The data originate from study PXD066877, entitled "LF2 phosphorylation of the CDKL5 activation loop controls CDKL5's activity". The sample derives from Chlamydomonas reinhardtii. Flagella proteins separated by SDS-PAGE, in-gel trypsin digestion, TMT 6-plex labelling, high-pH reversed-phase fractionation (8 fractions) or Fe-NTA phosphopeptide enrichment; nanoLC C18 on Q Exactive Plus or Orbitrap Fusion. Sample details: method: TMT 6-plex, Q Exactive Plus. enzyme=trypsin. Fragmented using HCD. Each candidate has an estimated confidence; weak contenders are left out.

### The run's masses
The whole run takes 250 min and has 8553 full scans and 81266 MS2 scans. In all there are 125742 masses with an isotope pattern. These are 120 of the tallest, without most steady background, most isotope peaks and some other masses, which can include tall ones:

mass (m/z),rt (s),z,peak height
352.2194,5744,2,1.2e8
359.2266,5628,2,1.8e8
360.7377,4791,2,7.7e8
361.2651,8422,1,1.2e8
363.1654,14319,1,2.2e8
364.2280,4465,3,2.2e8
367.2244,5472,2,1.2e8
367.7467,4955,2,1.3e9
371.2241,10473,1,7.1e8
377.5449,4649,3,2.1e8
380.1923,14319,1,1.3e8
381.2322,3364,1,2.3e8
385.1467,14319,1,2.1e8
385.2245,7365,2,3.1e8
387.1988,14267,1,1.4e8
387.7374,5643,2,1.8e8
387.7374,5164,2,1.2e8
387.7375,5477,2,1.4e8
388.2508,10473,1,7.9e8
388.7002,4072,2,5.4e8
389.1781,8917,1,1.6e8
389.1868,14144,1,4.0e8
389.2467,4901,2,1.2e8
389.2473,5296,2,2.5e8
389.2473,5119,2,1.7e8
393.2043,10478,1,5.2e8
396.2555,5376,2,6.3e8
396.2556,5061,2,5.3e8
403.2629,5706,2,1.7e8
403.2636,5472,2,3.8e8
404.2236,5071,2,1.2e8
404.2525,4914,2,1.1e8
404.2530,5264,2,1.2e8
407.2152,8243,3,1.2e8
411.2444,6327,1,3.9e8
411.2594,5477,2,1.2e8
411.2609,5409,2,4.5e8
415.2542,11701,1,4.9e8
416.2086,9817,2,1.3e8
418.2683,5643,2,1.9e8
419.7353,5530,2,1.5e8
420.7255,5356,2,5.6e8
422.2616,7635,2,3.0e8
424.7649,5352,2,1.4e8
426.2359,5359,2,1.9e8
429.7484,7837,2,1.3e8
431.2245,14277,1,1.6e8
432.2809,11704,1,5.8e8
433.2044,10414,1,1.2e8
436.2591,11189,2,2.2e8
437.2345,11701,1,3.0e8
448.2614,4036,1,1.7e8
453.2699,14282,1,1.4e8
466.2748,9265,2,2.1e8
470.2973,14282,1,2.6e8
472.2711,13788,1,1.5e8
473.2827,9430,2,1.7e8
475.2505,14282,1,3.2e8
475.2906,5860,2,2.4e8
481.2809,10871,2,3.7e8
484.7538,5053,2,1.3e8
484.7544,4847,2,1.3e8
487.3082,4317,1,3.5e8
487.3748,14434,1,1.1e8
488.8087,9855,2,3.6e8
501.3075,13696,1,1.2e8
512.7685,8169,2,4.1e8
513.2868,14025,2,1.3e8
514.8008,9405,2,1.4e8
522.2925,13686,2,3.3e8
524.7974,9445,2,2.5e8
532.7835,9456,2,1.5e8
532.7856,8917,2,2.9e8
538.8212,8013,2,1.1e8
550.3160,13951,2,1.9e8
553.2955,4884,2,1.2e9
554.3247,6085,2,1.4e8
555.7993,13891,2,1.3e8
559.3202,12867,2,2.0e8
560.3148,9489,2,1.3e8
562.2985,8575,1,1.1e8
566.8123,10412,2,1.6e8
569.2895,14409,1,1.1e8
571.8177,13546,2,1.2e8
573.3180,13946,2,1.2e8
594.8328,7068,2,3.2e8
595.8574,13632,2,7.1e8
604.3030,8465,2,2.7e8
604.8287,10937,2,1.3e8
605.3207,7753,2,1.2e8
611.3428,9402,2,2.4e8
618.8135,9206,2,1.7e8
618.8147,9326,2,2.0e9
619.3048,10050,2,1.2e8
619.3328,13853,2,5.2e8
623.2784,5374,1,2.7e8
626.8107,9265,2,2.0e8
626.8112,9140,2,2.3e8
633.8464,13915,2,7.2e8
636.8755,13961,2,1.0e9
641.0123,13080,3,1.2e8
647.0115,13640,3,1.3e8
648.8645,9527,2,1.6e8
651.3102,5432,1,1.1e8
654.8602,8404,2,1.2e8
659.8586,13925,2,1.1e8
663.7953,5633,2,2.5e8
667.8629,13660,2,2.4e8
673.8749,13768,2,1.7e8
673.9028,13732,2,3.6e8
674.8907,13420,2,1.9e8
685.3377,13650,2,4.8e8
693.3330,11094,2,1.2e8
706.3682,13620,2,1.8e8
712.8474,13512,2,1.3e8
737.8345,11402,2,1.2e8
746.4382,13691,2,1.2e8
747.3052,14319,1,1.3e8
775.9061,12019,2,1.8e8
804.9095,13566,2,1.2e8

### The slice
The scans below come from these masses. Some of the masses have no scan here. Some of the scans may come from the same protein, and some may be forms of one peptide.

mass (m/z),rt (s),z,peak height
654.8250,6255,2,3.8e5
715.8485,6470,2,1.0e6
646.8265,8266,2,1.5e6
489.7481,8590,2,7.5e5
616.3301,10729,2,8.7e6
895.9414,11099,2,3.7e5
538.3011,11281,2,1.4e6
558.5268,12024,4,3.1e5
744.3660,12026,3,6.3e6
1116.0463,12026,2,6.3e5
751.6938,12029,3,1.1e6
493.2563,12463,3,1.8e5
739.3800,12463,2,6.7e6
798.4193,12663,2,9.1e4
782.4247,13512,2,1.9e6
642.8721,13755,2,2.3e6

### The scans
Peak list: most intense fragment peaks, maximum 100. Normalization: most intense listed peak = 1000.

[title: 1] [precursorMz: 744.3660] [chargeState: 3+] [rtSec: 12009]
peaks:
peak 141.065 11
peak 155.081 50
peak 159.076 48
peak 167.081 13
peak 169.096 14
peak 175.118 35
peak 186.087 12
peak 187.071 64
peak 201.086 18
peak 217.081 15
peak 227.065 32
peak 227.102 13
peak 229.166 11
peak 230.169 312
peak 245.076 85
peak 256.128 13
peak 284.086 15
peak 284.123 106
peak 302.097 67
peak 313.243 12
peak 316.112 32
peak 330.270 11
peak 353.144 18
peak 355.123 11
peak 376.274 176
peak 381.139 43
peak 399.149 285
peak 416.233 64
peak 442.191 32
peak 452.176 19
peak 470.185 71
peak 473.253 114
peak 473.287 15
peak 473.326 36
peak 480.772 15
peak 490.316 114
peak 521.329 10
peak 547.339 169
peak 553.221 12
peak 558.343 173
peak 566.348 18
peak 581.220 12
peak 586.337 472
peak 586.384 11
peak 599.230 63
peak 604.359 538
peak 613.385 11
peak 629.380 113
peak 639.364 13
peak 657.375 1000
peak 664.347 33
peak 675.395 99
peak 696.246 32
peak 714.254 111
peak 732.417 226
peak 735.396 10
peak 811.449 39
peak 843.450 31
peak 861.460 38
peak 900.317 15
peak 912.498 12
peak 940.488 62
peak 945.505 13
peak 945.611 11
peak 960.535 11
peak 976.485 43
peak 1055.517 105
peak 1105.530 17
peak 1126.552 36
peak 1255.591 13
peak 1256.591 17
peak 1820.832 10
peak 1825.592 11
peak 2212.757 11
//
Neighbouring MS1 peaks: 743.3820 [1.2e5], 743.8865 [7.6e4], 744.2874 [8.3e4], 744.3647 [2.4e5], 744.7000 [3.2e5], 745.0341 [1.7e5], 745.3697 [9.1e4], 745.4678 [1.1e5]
Putative IDs:
1) [+229.1629]-GEGLAPGEDAEDEGAGGNK[+229.1629] [0.99]
Fragment ions:
376.274: y_1
490.316: y_2
547.339: y_3
604.359: y_4
675.395: y_5
732.417: y_6
861.460: y_7
976.485: y_8
1105.530: y_9
416.233: b_2
473.253: b_3
586.337: b_4
657.375: b_5
811.449: b_7
940.488: b_8
1055.517: b_9
1126.552: b_10
1255.591: b_11
473.287: y_2-NH3
843.450: y_7-H2O
639.364: b_5-H2O
558.343: a_4
629.380: a_5
912.498: a_8
155.081: internal PG
159.076: internal EG-CO
169.096: internal AP
186.087: internal GAG
187.071: internal EG
201.086: internal AE
217.081: internal ED-CO
227.065: internal ED-H2O
245.076: internal ED
284.086: internal GED-H2O
284.123: internal PGE
302.097: internal GED
316.112: internal EDA
399.149: internal PGED
470.185: internal PGEDA
599.230: internal PGEDAE
230.169: whole tag
1256.591: b_11 M+1

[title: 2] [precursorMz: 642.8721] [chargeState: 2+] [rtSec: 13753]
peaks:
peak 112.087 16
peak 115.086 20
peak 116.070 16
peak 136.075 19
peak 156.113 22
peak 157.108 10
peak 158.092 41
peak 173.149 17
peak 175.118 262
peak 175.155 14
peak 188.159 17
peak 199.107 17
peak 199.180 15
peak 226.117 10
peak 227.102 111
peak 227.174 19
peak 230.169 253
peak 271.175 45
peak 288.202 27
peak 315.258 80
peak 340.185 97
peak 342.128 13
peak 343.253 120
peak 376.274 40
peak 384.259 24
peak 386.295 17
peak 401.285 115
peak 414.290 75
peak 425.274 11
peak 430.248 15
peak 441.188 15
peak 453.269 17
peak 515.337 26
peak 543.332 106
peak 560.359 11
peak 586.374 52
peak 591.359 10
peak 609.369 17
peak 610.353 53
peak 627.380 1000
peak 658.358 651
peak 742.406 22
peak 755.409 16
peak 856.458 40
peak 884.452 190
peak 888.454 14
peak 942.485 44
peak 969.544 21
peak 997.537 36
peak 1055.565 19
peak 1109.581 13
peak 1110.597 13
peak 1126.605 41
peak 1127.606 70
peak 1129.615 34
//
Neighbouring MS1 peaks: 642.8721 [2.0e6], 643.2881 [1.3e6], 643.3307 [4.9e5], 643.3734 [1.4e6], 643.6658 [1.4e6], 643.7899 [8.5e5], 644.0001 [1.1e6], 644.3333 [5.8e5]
Putative IDs:
1) [+229.1629]-LAEDPEILR [0.99]
Fragment ions:
175.118: y_1
288.202: y_2
401.285: y_3
627.380: y_5
742.406: y_6
942.485: y_8
343.253: b_1
414.290: b_2
543.332: b_3
658.358: b_4
755.409: b_5
884.452: b_6
997.537: b_7
157.108: y_1-H2O
158.092: y_1-NH3
271.175: y_2-NH3
384.259: y_3-NH3
609.369: y_5-H2O
610.353: y_5-NH3
315.258: a_1
386.295: a_2
515.337: a_3
856.458: a_6
969.544: a_7
199.107: internal PE-CO
199.180: internal IL-CO
227.102: internal PE
227.174: internal IL
340.185: internal PEI
342.128: internal EDP
453.269: internal PEIL
112.087: R-NH3 immonium
230.169: whole tag

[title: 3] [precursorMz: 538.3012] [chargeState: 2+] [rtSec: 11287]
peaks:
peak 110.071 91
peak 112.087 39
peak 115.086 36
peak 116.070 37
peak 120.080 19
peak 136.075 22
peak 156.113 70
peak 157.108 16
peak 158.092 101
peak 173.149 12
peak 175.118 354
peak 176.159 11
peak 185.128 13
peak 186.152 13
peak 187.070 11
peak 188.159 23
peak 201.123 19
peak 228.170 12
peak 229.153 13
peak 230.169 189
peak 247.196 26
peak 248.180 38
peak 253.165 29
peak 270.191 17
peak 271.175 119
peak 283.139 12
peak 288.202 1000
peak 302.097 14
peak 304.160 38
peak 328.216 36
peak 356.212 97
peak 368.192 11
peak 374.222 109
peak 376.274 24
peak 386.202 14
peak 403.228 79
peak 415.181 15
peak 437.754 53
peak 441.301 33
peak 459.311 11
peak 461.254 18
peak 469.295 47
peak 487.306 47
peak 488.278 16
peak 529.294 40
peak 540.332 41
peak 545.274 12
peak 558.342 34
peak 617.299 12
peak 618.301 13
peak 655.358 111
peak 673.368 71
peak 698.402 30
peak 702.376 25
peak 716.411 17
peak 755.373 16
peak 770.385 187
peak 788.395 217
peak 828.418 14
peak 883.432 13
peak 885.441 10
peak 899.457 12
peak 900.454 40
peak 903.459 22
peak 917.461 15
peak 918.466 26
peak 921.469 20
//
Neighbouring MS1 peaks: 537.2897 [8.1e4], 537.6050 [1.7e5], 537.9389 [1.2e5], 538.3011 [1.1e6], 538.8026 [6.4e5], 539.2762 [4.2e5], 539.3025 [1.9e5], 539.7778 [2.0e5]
Putative IDs:
1) [+229.1629]-KEADDLR [0.20]
2) EK[+229.1629]ADDLR [0.20]
3) K[+229.1629]EADDLR [0.10]
4) other [0.50]
Fragment ions, assuming the first:
175.118: y_1
288.202: y_2
403.228: y_3
487.306: b_2
558.342: b_3
673.368: b_4
788.395: b_5
157.108: y_1-H2O
158.092: y_1-NH3
270.191: y_2-H2O
271.175: y_2-NH3
386.202: y_3-NH3
469.295: b_2-H2O
540.332: b_3-H2O
655.358: b_4-H2O
770.385: b_5-H2O
459.311: a_2
529.294: precursor-H2O^2
187.070: internal AD
302.097: internal ADD
415.181: internal ADDL
112.087: R-NH3 immonium
230.169: whole tag

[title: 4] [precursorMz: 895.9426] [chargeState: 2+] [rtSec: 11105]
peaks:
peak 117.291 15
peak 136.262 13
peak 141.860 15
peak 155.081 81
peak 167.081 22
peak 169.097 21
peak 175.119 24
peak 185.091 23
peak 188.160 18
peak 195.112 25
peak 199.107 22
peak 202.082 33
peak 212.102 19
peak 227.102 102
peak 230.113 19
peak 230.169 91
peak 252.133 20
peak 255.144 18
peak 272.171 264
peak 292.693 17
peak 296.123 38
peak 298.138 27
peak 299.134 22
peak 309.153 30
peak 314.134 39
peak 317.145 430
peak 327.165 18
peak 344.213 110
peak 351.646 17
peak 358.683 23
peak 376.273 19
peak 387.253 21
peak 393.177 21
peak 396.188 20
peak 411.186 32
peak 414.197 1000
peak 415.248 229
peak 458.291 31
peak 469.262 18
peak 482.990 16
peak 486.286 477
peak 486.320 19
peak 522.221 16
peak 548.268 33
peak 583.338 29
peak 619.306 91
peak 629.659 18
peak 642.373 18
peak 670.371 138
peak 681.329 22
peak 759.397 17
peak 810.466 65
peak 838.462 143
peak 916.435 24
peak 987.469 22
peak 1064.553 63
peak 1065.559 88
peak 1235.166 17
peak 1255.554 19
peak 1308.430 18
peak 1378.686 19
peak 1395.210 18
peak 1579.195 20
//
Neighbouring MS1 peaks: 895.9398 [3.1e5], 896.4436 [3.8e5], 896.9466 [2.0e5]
Putative IDs:
1) [+229.1629]-NAAPSPAPEPSEPPGGS [0.98]
Fragment ions:
317.145: y_4
414.197: y_5
344.213: b_1
415.248: b_2
486.286: b_3
583.338: b_4
670.371: b_5
838.462: b_7
1064.553: b_9
202.082: y_3-H2O
299.134: y_4-H2O
396.188: y_5-H2O
469.262: b_3-NH3
387.253: a_2
458.291: a_3
642.373: a_5
810.466: a_7
155.081: internal PG
167.081: internal PS-H2O
169.097: internal AP
185.091: internal PS
195.112: internal PP
199.107: internal PE-CO
212.102: internal PGG
227.102: internal PE
252.133: internal PPG
296.123: internal EPS-H2O
298.138: internal APE
309.153: internal PPGG
314.134: internal EPS
327.165: internal AAPS
411.186: internal PEPS
230.169: whole tag

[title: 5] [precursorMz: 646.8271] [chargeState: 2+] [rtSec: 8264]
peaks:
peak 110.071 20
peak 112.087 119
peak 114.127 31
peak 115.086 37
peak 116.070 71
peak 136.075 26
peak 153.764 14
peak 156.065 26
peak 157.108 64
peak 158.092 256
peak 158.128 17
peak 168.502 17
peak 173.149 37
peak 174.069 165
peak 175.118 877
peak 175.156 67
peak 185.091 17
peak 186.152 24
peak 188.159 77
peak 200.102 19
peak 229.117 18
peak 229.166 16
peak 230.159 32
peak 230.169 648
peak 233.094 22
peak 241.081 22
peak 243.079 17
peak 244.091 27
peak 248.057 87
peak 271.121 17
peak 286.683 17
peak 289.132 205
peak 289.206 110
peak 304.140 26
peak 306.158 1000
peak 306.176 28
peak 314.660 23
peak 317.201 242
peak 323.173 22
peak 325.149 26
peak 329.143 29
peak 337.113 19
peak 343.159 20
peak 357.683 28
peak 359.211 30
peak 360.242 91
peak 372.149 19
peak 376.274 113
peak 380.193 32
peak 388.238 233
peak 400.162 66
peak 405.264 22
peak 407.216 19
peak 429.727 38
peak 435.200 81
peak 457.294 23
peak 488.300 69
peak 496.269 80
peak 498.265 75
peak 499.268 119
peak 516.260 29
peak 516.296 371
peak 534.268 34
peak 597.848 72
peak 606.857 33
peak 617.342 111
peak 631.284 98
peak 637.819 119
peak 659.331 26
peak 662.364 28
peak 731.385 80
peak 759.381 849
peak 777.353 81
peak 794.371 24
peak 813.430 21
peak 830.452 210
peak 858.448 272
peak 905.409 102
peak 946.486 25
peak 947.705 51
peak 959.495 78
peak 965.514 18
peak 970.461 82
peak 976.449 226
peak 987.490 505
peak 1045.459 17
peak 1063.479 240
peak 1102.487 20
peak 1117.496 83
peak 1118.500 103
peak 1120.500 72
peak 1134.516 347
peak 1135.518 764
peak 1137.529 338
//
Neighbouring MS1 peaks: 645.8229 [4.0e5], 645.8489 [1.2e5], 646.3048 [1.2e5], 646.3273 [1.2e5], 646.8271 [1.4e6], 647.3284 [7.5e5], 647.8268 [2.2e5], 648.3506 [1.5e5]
Putative IDs:
1) [+229.1629]-SAQENVEMR [0.99]
Fragment ions:
175.118: y_1
306.158: y_2
435.200: y_3
534.268: y_4
777.353: y_6
905.409: y_7
976.449: y_8
317.201: b_1
388.238: b_2
516.296: b_3
759.381: b_5
858.448: b_6
987.490: b_7
157.108: y_1-H2O
158.092: y_1-NH3
289.132: y_2-NH3
516.260: y_4-H2O
631.284: y_5-NH3
499.268: b_3-NH3
970.461: b_7-NH3
289.206: a_1
360.242: a_2
488.300: a_3
731.385: a_5
830.452: a_6
959.495: a_7
637.819: precursor-H2O^2
200.102: internal AQ
229.117: internal VE
244.091: internal EN
325.149: internal ENV-H2O
329.143: internal AQE
343.159: internal ENV
372.149: internal QEN
112.087: R-NH3 immonium
230.169: whole tag

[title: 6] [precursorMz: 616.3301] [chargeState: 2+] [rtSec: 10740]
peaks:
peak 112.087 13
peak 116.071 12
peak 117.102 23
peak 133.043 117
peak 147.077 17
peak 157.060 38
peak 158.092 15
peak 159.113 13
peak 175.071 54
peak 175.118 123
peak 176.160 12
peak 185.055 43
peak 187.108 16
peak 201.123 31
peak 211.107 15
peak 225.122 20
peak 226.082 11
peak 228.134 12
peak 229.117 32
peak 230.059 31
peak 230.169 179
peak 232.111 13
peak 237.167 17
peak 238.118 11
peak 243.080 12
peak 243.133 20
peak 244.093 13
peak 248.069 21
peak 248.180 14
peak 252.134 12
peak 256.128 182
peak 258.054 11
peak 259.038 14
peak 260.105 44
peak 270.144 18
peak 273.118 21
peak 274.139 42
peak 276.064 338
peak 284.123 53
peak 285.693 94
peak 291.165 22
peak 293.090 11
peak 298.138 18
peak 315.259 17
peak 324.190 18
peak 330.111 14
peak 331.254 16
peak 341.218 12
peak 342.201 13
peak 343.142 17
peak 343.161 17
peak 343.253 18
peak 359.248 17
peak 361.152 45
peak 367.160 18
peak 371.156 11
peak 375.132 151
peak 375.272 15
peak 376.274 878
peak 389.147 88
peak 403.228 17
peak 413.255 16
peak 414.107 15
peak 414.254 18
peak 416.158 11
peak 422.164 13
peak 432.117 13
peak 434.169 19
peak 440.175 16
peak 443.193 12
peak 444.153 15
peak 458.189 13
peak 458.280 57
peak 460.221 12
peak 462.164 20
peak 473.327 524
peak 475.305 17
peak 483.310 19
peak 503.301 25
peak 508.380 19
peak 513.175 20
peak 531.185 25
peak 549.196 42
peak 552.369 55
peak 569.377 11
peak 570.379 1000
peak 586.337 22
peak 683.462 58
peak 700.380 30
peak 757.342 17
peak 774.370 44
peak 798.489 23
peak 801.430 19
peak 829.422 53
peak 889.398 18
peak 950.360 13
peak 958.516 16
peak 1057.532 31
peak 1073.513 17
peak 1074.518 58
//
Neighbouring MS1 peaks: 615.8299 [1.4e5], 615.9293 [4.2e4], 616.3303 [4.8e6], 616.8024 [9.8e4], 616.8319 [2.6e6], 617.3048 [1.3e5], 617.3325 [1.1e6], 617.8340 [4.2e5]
Putative IDs:
1) [+229.1629]-LDQNEIDR [0.75]
2) other [0.25]
Fragment ions:
175.118: y_1
403.228: y_3
774.370: y_6
889.398: y_7
343.253: b_1
458.280: b_2
586.337: b_3
700.380: b_4
829.422: b_5
1057.532: b_7
158.092: y_1-NH3
273.118: y_2-NH3
757.342: y_6-NH3
315.259: a_1
801.430: a_5
112.087: R-NH3 immonium
230.169: whole tag

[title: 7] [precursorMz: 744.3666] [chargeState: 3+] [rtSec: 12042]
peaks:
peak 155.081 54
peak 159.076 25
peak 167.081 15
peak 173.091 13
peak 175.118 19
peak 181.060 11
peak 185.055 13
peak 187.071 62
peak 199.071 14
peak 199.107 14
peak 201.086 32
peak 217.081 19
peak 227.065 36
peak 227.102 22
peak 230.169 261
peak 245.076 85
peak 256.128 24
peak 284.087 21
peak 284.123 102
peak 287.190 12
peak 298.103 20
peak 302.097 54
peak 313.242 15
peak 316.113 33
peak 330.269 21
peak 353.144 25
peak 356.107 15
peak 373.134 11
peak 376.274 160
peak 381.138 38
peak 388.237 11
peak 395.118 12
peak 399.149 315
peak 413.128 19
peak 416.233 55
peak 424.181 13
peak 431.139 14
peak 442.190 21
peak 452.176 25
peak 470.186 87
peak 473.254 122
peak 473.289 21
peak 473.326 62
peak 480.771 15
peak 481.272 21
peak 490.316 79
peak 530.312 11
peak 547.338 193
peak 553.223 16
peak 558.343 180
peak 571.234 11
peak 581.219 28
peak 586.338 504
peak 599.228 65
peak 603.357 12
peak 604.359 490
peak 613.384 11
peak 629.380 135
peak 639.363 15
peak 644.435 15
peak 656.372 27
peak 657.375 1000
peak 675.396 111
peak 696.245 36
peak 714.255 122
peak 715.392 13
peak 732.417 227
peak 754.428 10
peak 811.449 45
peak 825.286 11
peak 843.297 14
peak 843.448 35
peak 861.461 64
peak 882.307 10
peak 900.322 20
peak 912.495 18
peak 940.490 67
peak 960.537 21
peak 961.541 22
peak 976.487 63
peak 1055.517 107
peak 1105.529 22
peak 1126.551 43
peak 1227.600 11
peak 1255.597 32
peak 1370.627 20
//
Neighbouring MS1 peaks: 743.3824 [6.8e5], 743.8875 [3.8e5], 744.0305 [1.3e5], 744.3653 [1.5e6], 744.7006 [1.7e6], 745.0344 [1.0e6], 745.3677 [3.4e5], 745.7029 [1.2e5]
Same precursor as scan 1. Recurring here: that scan's y_2, y_3, y_4, y_5, y_6, y_7, y_8 and y_9.
Putative IDs:
1) [+229.1629]-GEGLAPGEDAEDEGAGGNK[+229.1629] [0.99]
Fragment ions:
376.274: y_1
490.316: y_2
547.338: y_3
604.359: y_4
675.396: y_5
732.417: y_6
861.461: y_7
976.487: y_8
1105.529: y_9
287.190: b_1
416.233: b_2
473.254: b_3
586.338: b_4
657.375: b_5
754.428: b_6
811.449: b_7
940.490: b_8
1055.517: b_9
1126.551: b_10
1255.597: b_11
1370.627: b_12
473.289: y_2-NH3
530.312: y_3-NH3
715.392: y_6-NH3
843.448: y_7-H2O
639.363: b_5-H2O
388.237: a_2
558.343: a_4
629.380: a_5
912.495: a_8
1227.600: a_11
155.081: internal PG
159.076: internal EG-CO
173.091: internal AE-CO
187.071: internal EG
201.086: internal AE
217.081: internal ED-CO
227.065: internal ED-H2O
245.076: internal ED
284.087: internal GED-H2O
284.123: internal PGE
298.103: internal EDA-H2O
302.097: internal GED
316.113: internal EDA
373.134: internal GEDA
399.149: internal PGED
431.139: internal DAED
470.186: internal PGEDA
599.228: internal PGEDAE
230.169: whole tag

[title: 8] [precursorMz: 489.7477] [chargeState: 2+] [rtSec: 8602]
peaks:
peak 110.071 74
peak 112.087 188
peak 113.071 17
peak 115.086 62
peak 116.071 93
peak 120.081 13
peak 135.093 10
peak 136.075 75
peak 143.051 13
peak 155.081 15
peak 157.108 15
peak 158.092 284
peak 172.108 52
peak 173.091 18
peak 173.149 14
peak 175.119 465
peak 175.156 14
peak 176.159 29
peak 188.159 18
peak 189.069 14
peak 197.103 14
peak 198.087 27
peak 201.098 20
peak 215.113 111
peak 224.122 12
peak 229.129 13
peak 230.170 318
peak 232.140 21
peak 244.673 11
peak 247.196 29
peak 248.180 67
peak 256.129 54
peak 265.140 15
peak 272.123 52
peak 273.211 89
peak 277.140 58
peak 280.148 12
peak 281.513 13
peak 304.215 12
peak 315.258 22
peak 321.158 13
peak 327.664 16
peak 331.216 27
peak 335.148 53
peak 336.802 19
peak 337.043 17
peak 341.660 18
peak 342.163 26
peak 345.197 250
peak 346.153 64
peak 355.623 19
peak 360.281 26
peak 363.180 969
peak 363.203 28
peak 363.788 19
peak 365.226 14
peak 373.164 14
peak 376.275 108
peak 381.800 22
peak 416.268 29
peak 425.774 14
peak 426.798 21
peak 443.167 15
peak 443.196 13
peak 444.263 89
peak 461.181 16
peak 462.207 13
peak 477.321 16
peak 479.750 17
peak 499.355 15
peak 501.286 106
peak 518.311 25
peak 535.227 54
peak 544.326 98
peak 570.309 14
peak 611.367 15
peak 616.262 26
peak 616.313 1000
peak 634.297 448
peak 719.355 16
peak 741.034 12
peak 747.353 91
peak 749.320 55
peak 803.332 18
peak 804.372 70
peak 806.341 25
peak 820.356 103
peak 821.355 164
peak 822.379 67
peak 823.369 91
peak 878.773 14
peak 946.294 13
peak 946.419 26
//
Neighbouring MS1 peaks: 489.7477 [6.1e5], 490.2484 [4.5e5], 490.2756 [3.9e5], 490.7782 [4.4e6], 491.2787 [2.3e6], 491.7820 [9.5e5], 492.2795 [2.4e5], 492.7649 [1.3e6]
Putative IDs:
1) [+229.1629]-DVGDMGR [0.99]
Fragment ions:
175.119: y_1
232.140: y_2
363.180: y_3
535.227: y_5
634.297: y_6
345.197: b_1
444.263: b_2
501.286: b_3
616.313: b_4
747.353: b_5
804.372: b_6
157.108: y_1-H2O
158.092: y_1-NH3
215.113: y_2-NH3
346.153: y_3-NH3
461.181: y_4-NH3
416.268: a_2
719.355: a_5
189.069: internal MG
272.123: internal VGD
112.087: R-NH3 immonium
230.170: whole tag

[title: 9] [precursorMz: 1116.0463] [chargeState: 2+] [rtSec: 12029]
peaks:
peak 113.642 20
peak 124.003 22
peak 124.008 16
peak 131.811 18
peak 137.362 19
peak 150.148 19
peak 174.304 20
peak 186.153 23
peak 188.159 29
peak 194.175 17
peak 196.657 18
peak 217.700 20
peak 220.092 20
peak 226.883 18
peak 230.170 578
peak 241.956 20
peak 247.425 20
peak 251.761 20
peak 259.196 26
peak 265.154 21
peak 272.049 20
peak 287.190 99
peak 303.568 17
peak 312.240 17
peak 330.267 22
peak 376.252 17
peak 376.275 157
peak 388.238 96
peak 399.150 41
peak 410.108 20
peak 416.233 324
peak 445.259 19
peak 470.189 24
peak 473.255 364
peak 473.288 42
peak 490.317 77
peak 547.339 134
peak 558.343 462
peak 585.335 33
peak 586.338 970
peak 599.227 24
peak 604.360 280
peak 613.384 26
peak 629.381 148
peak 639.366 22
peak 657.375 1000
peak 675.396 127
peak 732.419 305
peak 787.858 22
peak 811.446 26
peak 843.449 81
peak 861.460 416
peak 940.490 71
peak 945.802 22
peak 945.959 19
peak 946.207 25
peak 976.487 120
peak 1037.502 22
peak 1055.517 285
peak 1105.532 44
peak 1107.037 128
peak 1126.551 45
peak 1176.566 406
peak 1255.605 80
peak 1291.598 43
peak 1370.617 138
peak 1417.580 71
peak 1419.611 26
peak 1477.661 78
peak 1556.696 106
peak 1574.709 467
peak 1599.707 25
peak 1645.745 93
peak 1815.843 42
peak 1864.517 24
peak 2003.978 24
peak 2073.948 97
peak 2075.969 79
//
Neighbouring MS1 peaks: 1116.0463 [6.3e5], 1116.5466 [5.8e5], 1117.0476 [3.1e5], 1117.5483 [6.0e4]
The same neutral mass as scan 7, in a different charge state and at about the same time. Recurring here: that scan's y_2, y_3, y_4, y_5, y_6, y_7, y_8 and y_9.
Putative IDs:
1) [+229.1629]-GEGLAPGEDAEDEGAGGNK[+229.1629] [0.99]
Fragment ions:
376.275: y_1
490.317: y_2
547.339: y_3
604.360: y_4
675.396: y_5
732.419: y_6
861.460: y_7
976.487: y_8
1105.532: y_9
1176.566: y_10
1291.598: y_11
1477.661: y_13
1574.709: y_14
787.858: y_14^2
1645.745: y_15
1815.843: y_17
287.190: b_1
416.233: b_2
473.255: b_3
586.338: b_4
657.375: b_5
811.446: b_7
940.490: b_8
1055.517: b_9
1126.551: b_10
1255.605: b_11
1370.617: b_12
1556.696: b_14
473.288: y_2-NH3
843.449: y_7-H2O
639.366: b_5-H2O
1037.502: b_9-H2O
259.196: a_1
388.238: a_2
445.259: a_3
558.343: a_4
629.381: a_5
1107.037: precursor-H2O^2
399.150: internal PGED
470.189: internal PGEDA
599.227: internal PGEDAE
230.170: whole tag

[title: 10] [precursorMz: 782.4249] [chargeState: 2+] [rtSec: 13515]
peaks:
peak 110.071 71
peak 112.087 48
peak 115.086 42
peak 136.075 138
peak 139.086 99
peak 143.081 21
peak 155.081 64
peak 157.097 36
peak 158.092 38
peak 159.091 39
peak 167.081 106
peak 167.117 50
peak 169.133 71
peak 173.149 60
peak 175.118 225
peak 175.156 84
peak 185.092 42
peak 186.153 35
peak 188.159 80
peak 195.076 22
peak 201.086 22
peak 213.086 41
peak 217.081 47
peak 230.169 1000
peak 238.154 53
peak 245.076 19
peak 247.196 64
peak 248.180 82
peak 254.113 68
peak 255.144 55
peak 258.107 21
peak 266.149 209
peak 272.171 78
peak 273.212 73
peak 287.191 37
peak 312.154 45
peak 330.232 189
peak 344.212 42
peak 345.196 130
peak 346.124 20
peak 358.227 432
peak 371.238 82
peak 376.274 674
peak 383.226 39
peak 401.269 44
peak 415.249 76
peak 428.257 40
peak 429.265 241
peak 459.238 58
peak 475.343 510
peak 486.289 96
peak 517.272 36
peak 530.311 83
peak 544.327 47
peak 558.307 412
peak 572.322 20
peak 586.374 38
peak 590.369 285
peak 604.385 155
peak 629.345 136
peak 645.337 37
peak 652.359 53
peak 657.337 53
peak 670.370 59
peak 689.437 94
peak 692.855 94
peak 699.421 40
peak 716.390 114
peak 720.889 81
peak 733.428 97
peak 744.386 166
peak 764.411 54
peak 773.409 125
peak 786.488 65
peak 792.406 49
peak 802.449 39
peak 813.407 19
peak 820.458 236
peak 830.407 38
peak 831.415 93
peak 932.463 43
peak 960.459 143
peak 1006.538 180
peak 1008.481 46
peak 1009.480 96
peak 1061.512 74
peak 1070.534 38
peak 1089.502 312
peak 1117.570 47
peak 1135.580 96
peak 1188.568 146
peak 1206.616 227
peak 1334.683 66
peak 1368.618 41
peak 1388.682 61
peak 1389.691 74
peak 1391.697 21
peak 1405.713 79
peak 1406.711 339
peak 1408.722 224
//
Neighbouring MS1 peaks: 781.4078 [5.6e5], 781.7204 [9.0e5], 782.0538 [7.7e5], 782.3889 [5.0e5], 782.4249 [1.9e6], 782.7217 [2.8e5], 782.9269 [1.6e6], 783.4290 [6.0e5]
Putative IDs:
1) [+229.1629]-QAEWSEEVK[+229.1629] [0.99]
Fragment ions:
376.274: y_1
475.343: y_2
604.385: y_3
733.428: y_4
820.458: y_5
1006.538: y_6
1135.580: y_7
1206.616: y_8
358.227: b_1
429.265: b_2
558.307: b_3
744.386: b_4
831.415: b_5
960.459: b_6
1089.502: b_7
1188.568: b_8
586.374: y_3-H2O
802.449: y_5-H2O
1117.570: y_7-H2O
813.407: b_5-H2O
330.232: a_1
401.269: a_2
530.311: a_3
716.390: a_4
932.463: a_6
1061.512: a_7
773.409: precursor-H2O^2
201.086: internal AE
217.081: internal SE
346.124: internal SEE
159.091: W immonium
230.169: whole tag

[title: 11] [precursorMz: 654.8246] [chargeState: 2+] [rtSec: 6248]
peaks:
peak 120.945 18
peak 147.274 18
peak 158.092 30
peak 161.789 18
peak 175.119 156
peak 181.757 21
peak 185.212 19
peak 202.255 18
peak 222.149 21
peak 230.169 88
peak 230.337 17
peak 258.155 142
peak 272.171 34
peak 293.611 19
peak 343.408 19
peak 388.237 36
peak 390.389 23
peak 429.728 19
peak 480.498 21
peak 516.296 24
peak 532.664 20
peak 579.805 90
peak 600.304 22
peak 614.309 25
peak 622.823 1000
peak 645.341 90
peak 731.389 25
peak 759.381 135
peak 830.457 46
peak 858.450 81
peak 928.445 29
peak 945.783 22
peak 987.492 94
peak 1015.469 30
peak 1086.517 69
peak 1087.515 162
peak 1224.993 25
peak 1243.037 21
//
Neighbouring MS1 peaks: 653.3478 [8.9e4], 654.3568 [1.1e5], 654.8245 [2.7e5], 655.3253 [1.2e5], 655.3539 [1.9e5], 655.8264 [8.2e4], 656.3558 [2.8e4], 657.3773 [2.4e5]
Against scan 5, the neutral mass is about 16.00 Da heavier. The peaks in common include scan 5's b_2, b_3, b_5, b_6, b_7 and y_1.
Putative IDs:
1) [+229.1629]-SAQENVEM[+15.9949]R [0.99]
Fragment ions:
175.119: y_1
388.237: b_2
516.296: b_3
645.341: b_4
759.381: b_5
858.450: b_6
987.492: b_7
158.092: y_1-NH3
258.155: y_2-CH4SO
600.304: y_5-CH4SO
928.445: y_8-CH4SO
731.389: a_5
830.457: a_6
622.823: precursor-CH4SO^2
230.169: whole tag

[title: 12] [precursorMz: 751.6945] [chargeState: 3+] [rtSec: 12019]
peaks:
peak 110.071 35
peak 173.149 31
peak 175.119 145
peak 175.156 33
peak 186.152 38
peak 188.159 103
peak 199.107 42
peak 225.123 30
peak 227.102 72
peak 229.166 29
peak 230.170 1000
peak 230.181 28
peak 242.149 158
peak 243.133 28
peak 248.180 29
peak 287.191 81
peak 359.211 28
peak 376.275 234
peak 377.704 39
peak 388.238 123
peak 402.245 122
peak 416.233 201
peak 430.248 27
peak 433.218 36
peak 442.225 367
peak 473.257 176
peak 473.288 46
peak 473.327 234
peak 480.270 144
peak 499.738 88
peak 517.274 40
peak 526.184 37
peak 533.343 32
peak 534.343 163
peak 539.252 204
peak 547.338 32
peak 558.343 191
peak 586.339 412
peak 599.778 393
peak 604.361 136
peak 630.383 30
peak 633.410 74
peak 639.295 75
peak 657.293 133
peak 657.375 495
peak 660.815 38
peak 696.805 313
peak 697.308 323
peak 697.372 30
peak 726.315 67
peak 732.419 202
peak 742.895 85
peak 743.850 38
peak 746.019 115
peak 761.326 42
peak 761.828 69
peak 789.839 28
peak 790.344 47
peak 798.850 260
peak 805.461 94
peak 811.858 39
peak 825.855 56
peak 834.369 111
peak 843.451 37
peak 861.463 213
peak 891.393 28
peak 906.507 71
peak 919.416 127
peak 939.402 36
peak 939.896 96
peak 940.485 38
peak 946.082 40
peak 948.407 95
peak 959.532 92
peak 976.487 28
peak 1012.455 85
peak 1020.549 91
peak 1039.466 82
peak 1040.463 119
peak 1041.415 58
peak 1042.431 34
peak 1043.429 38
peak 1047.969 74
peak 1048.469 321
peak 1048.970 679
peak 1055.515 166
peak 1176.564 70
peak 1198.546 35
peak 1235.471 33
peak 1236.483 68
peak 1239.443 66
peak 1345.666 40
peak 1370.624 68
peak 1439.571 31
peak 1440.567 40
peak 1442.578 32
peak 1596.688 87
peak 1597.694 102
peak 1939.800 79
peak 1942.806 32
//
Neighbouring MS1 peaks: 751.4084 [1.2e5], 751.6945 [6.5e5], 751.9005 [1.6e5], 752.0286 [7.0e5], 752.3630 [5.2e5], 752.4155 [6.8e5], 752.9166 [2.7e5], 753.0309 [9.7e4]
Putative IDs: no reliable match

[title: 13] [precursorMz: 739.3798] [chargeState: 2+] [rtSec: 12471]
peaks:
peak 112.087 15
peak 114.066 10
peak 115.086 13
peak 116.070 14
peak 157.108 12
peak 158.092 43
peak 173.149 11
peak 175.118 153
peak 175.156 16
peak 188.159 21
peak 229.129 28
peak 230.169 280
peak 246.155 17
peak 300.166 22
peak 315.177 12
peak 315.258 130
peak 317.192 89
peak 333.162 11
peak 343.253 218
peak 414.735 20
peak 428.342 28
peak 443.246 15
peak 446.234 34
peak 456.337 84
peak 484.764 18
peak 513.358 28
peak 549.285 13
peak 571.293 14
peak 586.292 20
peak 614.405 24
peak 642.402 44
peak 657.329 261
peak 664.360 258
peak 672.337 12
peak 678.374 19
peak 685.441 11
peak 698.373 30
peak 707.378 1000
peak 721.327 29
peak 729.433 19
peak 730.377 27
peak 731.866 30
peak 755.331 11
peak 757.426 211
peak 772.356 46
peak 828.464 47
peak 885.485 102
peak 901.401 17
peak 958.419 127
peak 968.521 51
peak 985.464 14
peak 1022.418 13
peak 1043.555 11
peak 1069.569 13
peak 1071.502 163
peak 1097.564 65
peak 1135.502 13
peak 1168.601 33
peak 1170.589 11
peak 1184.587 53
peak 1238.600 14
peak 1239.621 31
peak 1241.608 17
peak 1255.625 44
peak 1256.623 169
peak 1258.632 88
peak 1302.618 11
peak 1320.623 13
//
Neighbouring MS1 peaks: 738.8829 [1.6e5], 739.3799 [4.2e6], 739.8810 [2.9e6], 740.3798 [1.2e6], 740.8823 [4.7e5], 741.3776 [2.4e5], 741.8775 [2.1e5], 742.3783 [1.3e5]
Putative IDs:
1) [+229.1629]-LLGEDAGM[+15.9949]EAAR [0.99]
Fragment ions:
175.118: y_1
246.155: y_2
317.192: y_3
446.234: y_4
721.327: y_7
1022.418: y_10
1135.502: y_11
343.253: b_1
456.337: b_2
513.358: b_3
642.402: b_4
757.426: b_5
828.464: b_6
885.485: b_7
157.108: y_1-H2O
158.092: y_1-NH3
229.129: y_2-NH3
300.166: y_3-NH3
586.292: y_6-CH4SO
657.329: y_7-CH4SO
772.356: y_8-CH4SO
901.401: y_9-CH4SO
958.419: y_10-CH4SO
1071.502: y_11-CH4SO
968.521: b_8-CH4SO
1097.564: b_9-CH4SO
1168.601: b_10-CH4SO
315.258: a_1
428.342: a_2
614.405: a_4
729.433: a_5
707.378: precursor-CH4SO^2
730.377: precursor-H2O^2
112.087: R-NH3 immonium
230.169: whole tag

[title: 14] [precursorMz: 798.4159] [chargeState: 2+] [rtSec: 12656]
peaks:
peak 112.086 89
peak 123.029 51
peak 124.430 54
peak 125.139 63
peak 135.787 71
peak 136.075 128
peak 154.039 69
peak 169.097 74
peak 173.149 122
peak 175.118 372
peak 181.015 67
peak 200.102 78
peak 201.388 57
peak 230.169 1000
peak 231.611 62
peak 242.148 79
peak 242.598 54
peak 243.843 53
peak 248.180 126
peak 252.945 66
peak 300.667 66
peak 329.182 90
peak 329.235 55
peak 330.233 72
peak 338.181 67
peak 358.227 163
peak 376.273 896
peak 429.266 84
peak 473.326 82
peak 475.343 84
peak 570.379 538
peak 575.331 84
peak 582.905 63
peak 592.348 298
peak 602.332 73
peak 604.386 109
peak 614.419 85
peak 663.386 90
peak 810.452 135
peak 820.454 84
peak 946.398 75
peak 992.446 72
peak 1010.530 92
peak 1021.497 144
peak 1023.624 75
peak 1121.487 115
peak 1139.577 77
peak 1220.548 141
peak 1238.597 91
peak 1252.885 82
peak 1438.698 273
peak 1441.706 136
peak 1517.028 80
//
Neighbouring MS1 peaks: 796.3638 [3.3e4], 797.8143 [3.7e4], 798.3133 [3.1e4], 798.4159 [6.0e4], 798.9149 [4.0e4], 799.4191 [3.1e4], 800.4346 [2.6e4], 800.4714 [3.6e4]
Relative to scan 10, the neutral mass is about 31.98 Da heavier. The peaks in common include that scan's b_1, b_2, y_1, y_2, y_3 and y_5. Moved by the same mass: that scan's b_6 to 992.446, b_7 to 1121.487, b_8 to 1220.548, y_8 to 1238.597.
Putative IDs:
1) [+229.1629]-QAEW[+31.9898]SEEVK[+229.1629] [0.90]
Fragment ions:
376.273: y_1
475.343: y_2
604.386: y_3
820.454: y_5
1238.597: y_8
358.227: b_1
429.266: b_2
992.446: b_6
1121.487: b_7
1220.548: b_8
1021.497: y_6-NH3
330.233: a_1
230.169: whole tag

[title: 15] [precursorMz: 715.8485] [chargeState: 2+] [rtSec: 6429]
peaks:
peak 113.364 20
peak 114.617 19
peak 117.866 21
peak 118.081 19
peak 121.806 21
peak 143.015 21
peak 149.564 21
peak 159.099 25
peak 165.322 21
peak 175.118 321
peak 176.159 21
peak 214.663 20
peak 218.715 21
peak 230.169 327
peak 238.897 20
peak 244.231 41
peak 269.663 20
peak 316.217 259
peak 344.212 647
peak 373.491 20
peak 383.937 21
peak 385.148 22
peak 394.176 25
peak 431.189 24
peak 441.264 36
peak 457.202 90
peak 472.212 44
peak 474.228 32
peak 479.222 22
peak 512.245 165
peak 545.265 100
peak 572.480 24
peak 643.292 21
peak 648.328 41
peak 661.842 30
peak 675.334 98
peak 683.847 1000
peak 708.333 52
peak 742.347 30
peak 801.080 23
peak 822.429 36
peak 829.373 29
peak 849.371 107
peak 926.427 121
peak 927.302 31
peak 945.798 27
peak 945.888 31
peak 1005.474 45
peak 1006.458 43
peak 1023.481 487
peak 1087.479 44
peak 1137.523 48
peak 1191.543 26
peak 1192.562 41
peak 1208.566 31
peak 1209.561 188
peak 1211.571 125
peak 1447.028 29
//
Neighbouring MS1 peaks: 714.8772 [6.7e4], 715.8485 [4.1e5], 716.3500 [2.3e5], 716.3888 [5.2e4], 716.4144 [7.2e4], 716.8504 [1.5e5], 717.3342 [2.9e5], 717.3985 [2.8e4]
Putative IDs:
1) [+229.1629]-NPPSNM[+15.9949]APSDR [0.70]
2) other [0.30]
Fragment ions:
175.118: y_1
474.228: y_4
545.265: y_5
1087.479: y_10
344.212: b_1
441.264: b_2
457.202: y_4-NH3
742.347: y_7-CH4SO
829.373: y_8-CH4SO
926.427: y_9-CH4SO
1023.481: y_10-CH4SO
822.429: b_6-CH4SO
316.217: a_1
683.847: precursor-CH4SO^2
230.169: whole tag

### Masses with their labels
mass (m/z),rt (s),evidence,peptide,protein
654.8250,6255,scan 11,[+229.1629]-SAQENVEM[+15.9949]R,Uncharacterized protein (A0A2K3CXT5)
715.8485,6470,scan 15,[+229.1629]-NPPSNM[+15.9949]APSDR (uncertain),"IFT122, if the peptide is right"
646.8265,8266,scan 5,[+229.1629]-SAQENVEMR,Uncharacterized protein (A0A2K3CXT5)
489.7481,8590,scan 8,[+229.1629]-DVGDMGR,Kinesin motor domain-containing protein (A0A2K3CTI1)
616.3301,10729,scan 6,[+229.1629]-LDQNEIDR (uncertain),"IFT122, if the peptide is right"
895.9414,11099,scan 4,[+229.1629]-NAAPSPAPEPSEPPGGS,Uncharacterized protein (A0A2K3CXT5)
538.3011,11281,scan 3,[+229.1629]-KEADDLR (only a guess),"Kinesin motor domain-containing protein (A0A2K3CTI1), if the peptide is right"
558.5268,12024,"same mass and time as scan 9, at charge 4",[+229.1629]-GEGLAPGEDAEDEGAGGNK[+229.1629],IFT122
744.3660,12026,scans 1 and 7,[+229.1629]-GEGLAPGEDAEDEGAGGNK[+229.1629],IFT122
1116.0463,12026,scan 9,[+229.1629]-GEGLAPGEDAEDEGAGGNK[+229.1629],IFT122
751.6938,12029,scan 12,unassigned,-
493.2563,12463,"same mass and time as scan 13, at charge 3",[+229.1629]-LLGEDAGM[+15.9949]EAAR,IFT122
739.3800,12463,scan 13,[+229.1629]-LLGEDAGM[+15.9949]EAAR,IFT122
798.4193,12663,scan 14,[+229.1629]-QAEW[+31.9898]SEEVK[+229.1629],IFT122
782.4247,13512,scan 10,[+229.1629]-QAEWSEEVK[+229.1629],IFT122
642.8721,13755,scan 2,[+229.1629]-LAEDPEILR,Kinesin motor domain-containing protein (A0A2K3CTI1)

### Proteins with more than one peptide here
- Scans 1, 7, 9, 10, 13 and 14: 3 peptides of Intraflagellar transport protein 122 homolog (IFT122, H9CTG6). These scans cover residues 700-708, 1063-1074 and 1190-1208 of its 1239 residues. Scans 6 and 15 may belong here too.
- Scans 2 and 8: 2 peptides of Kinesin motor domain-containing protein (CHLRE_16g660900v5, A0A2K3CTI1). These scans cover residues 283-291 and 770-776 of its 1122 residues. Scan 3 may belong here too.
- Scans 4, 5 and 11: 2 peptides of Uncharacterized protein (CHLRE_14g618300v5, A0A2K3CXT5). These scans cover residues 171-179 and 438-454 of its 454 residues.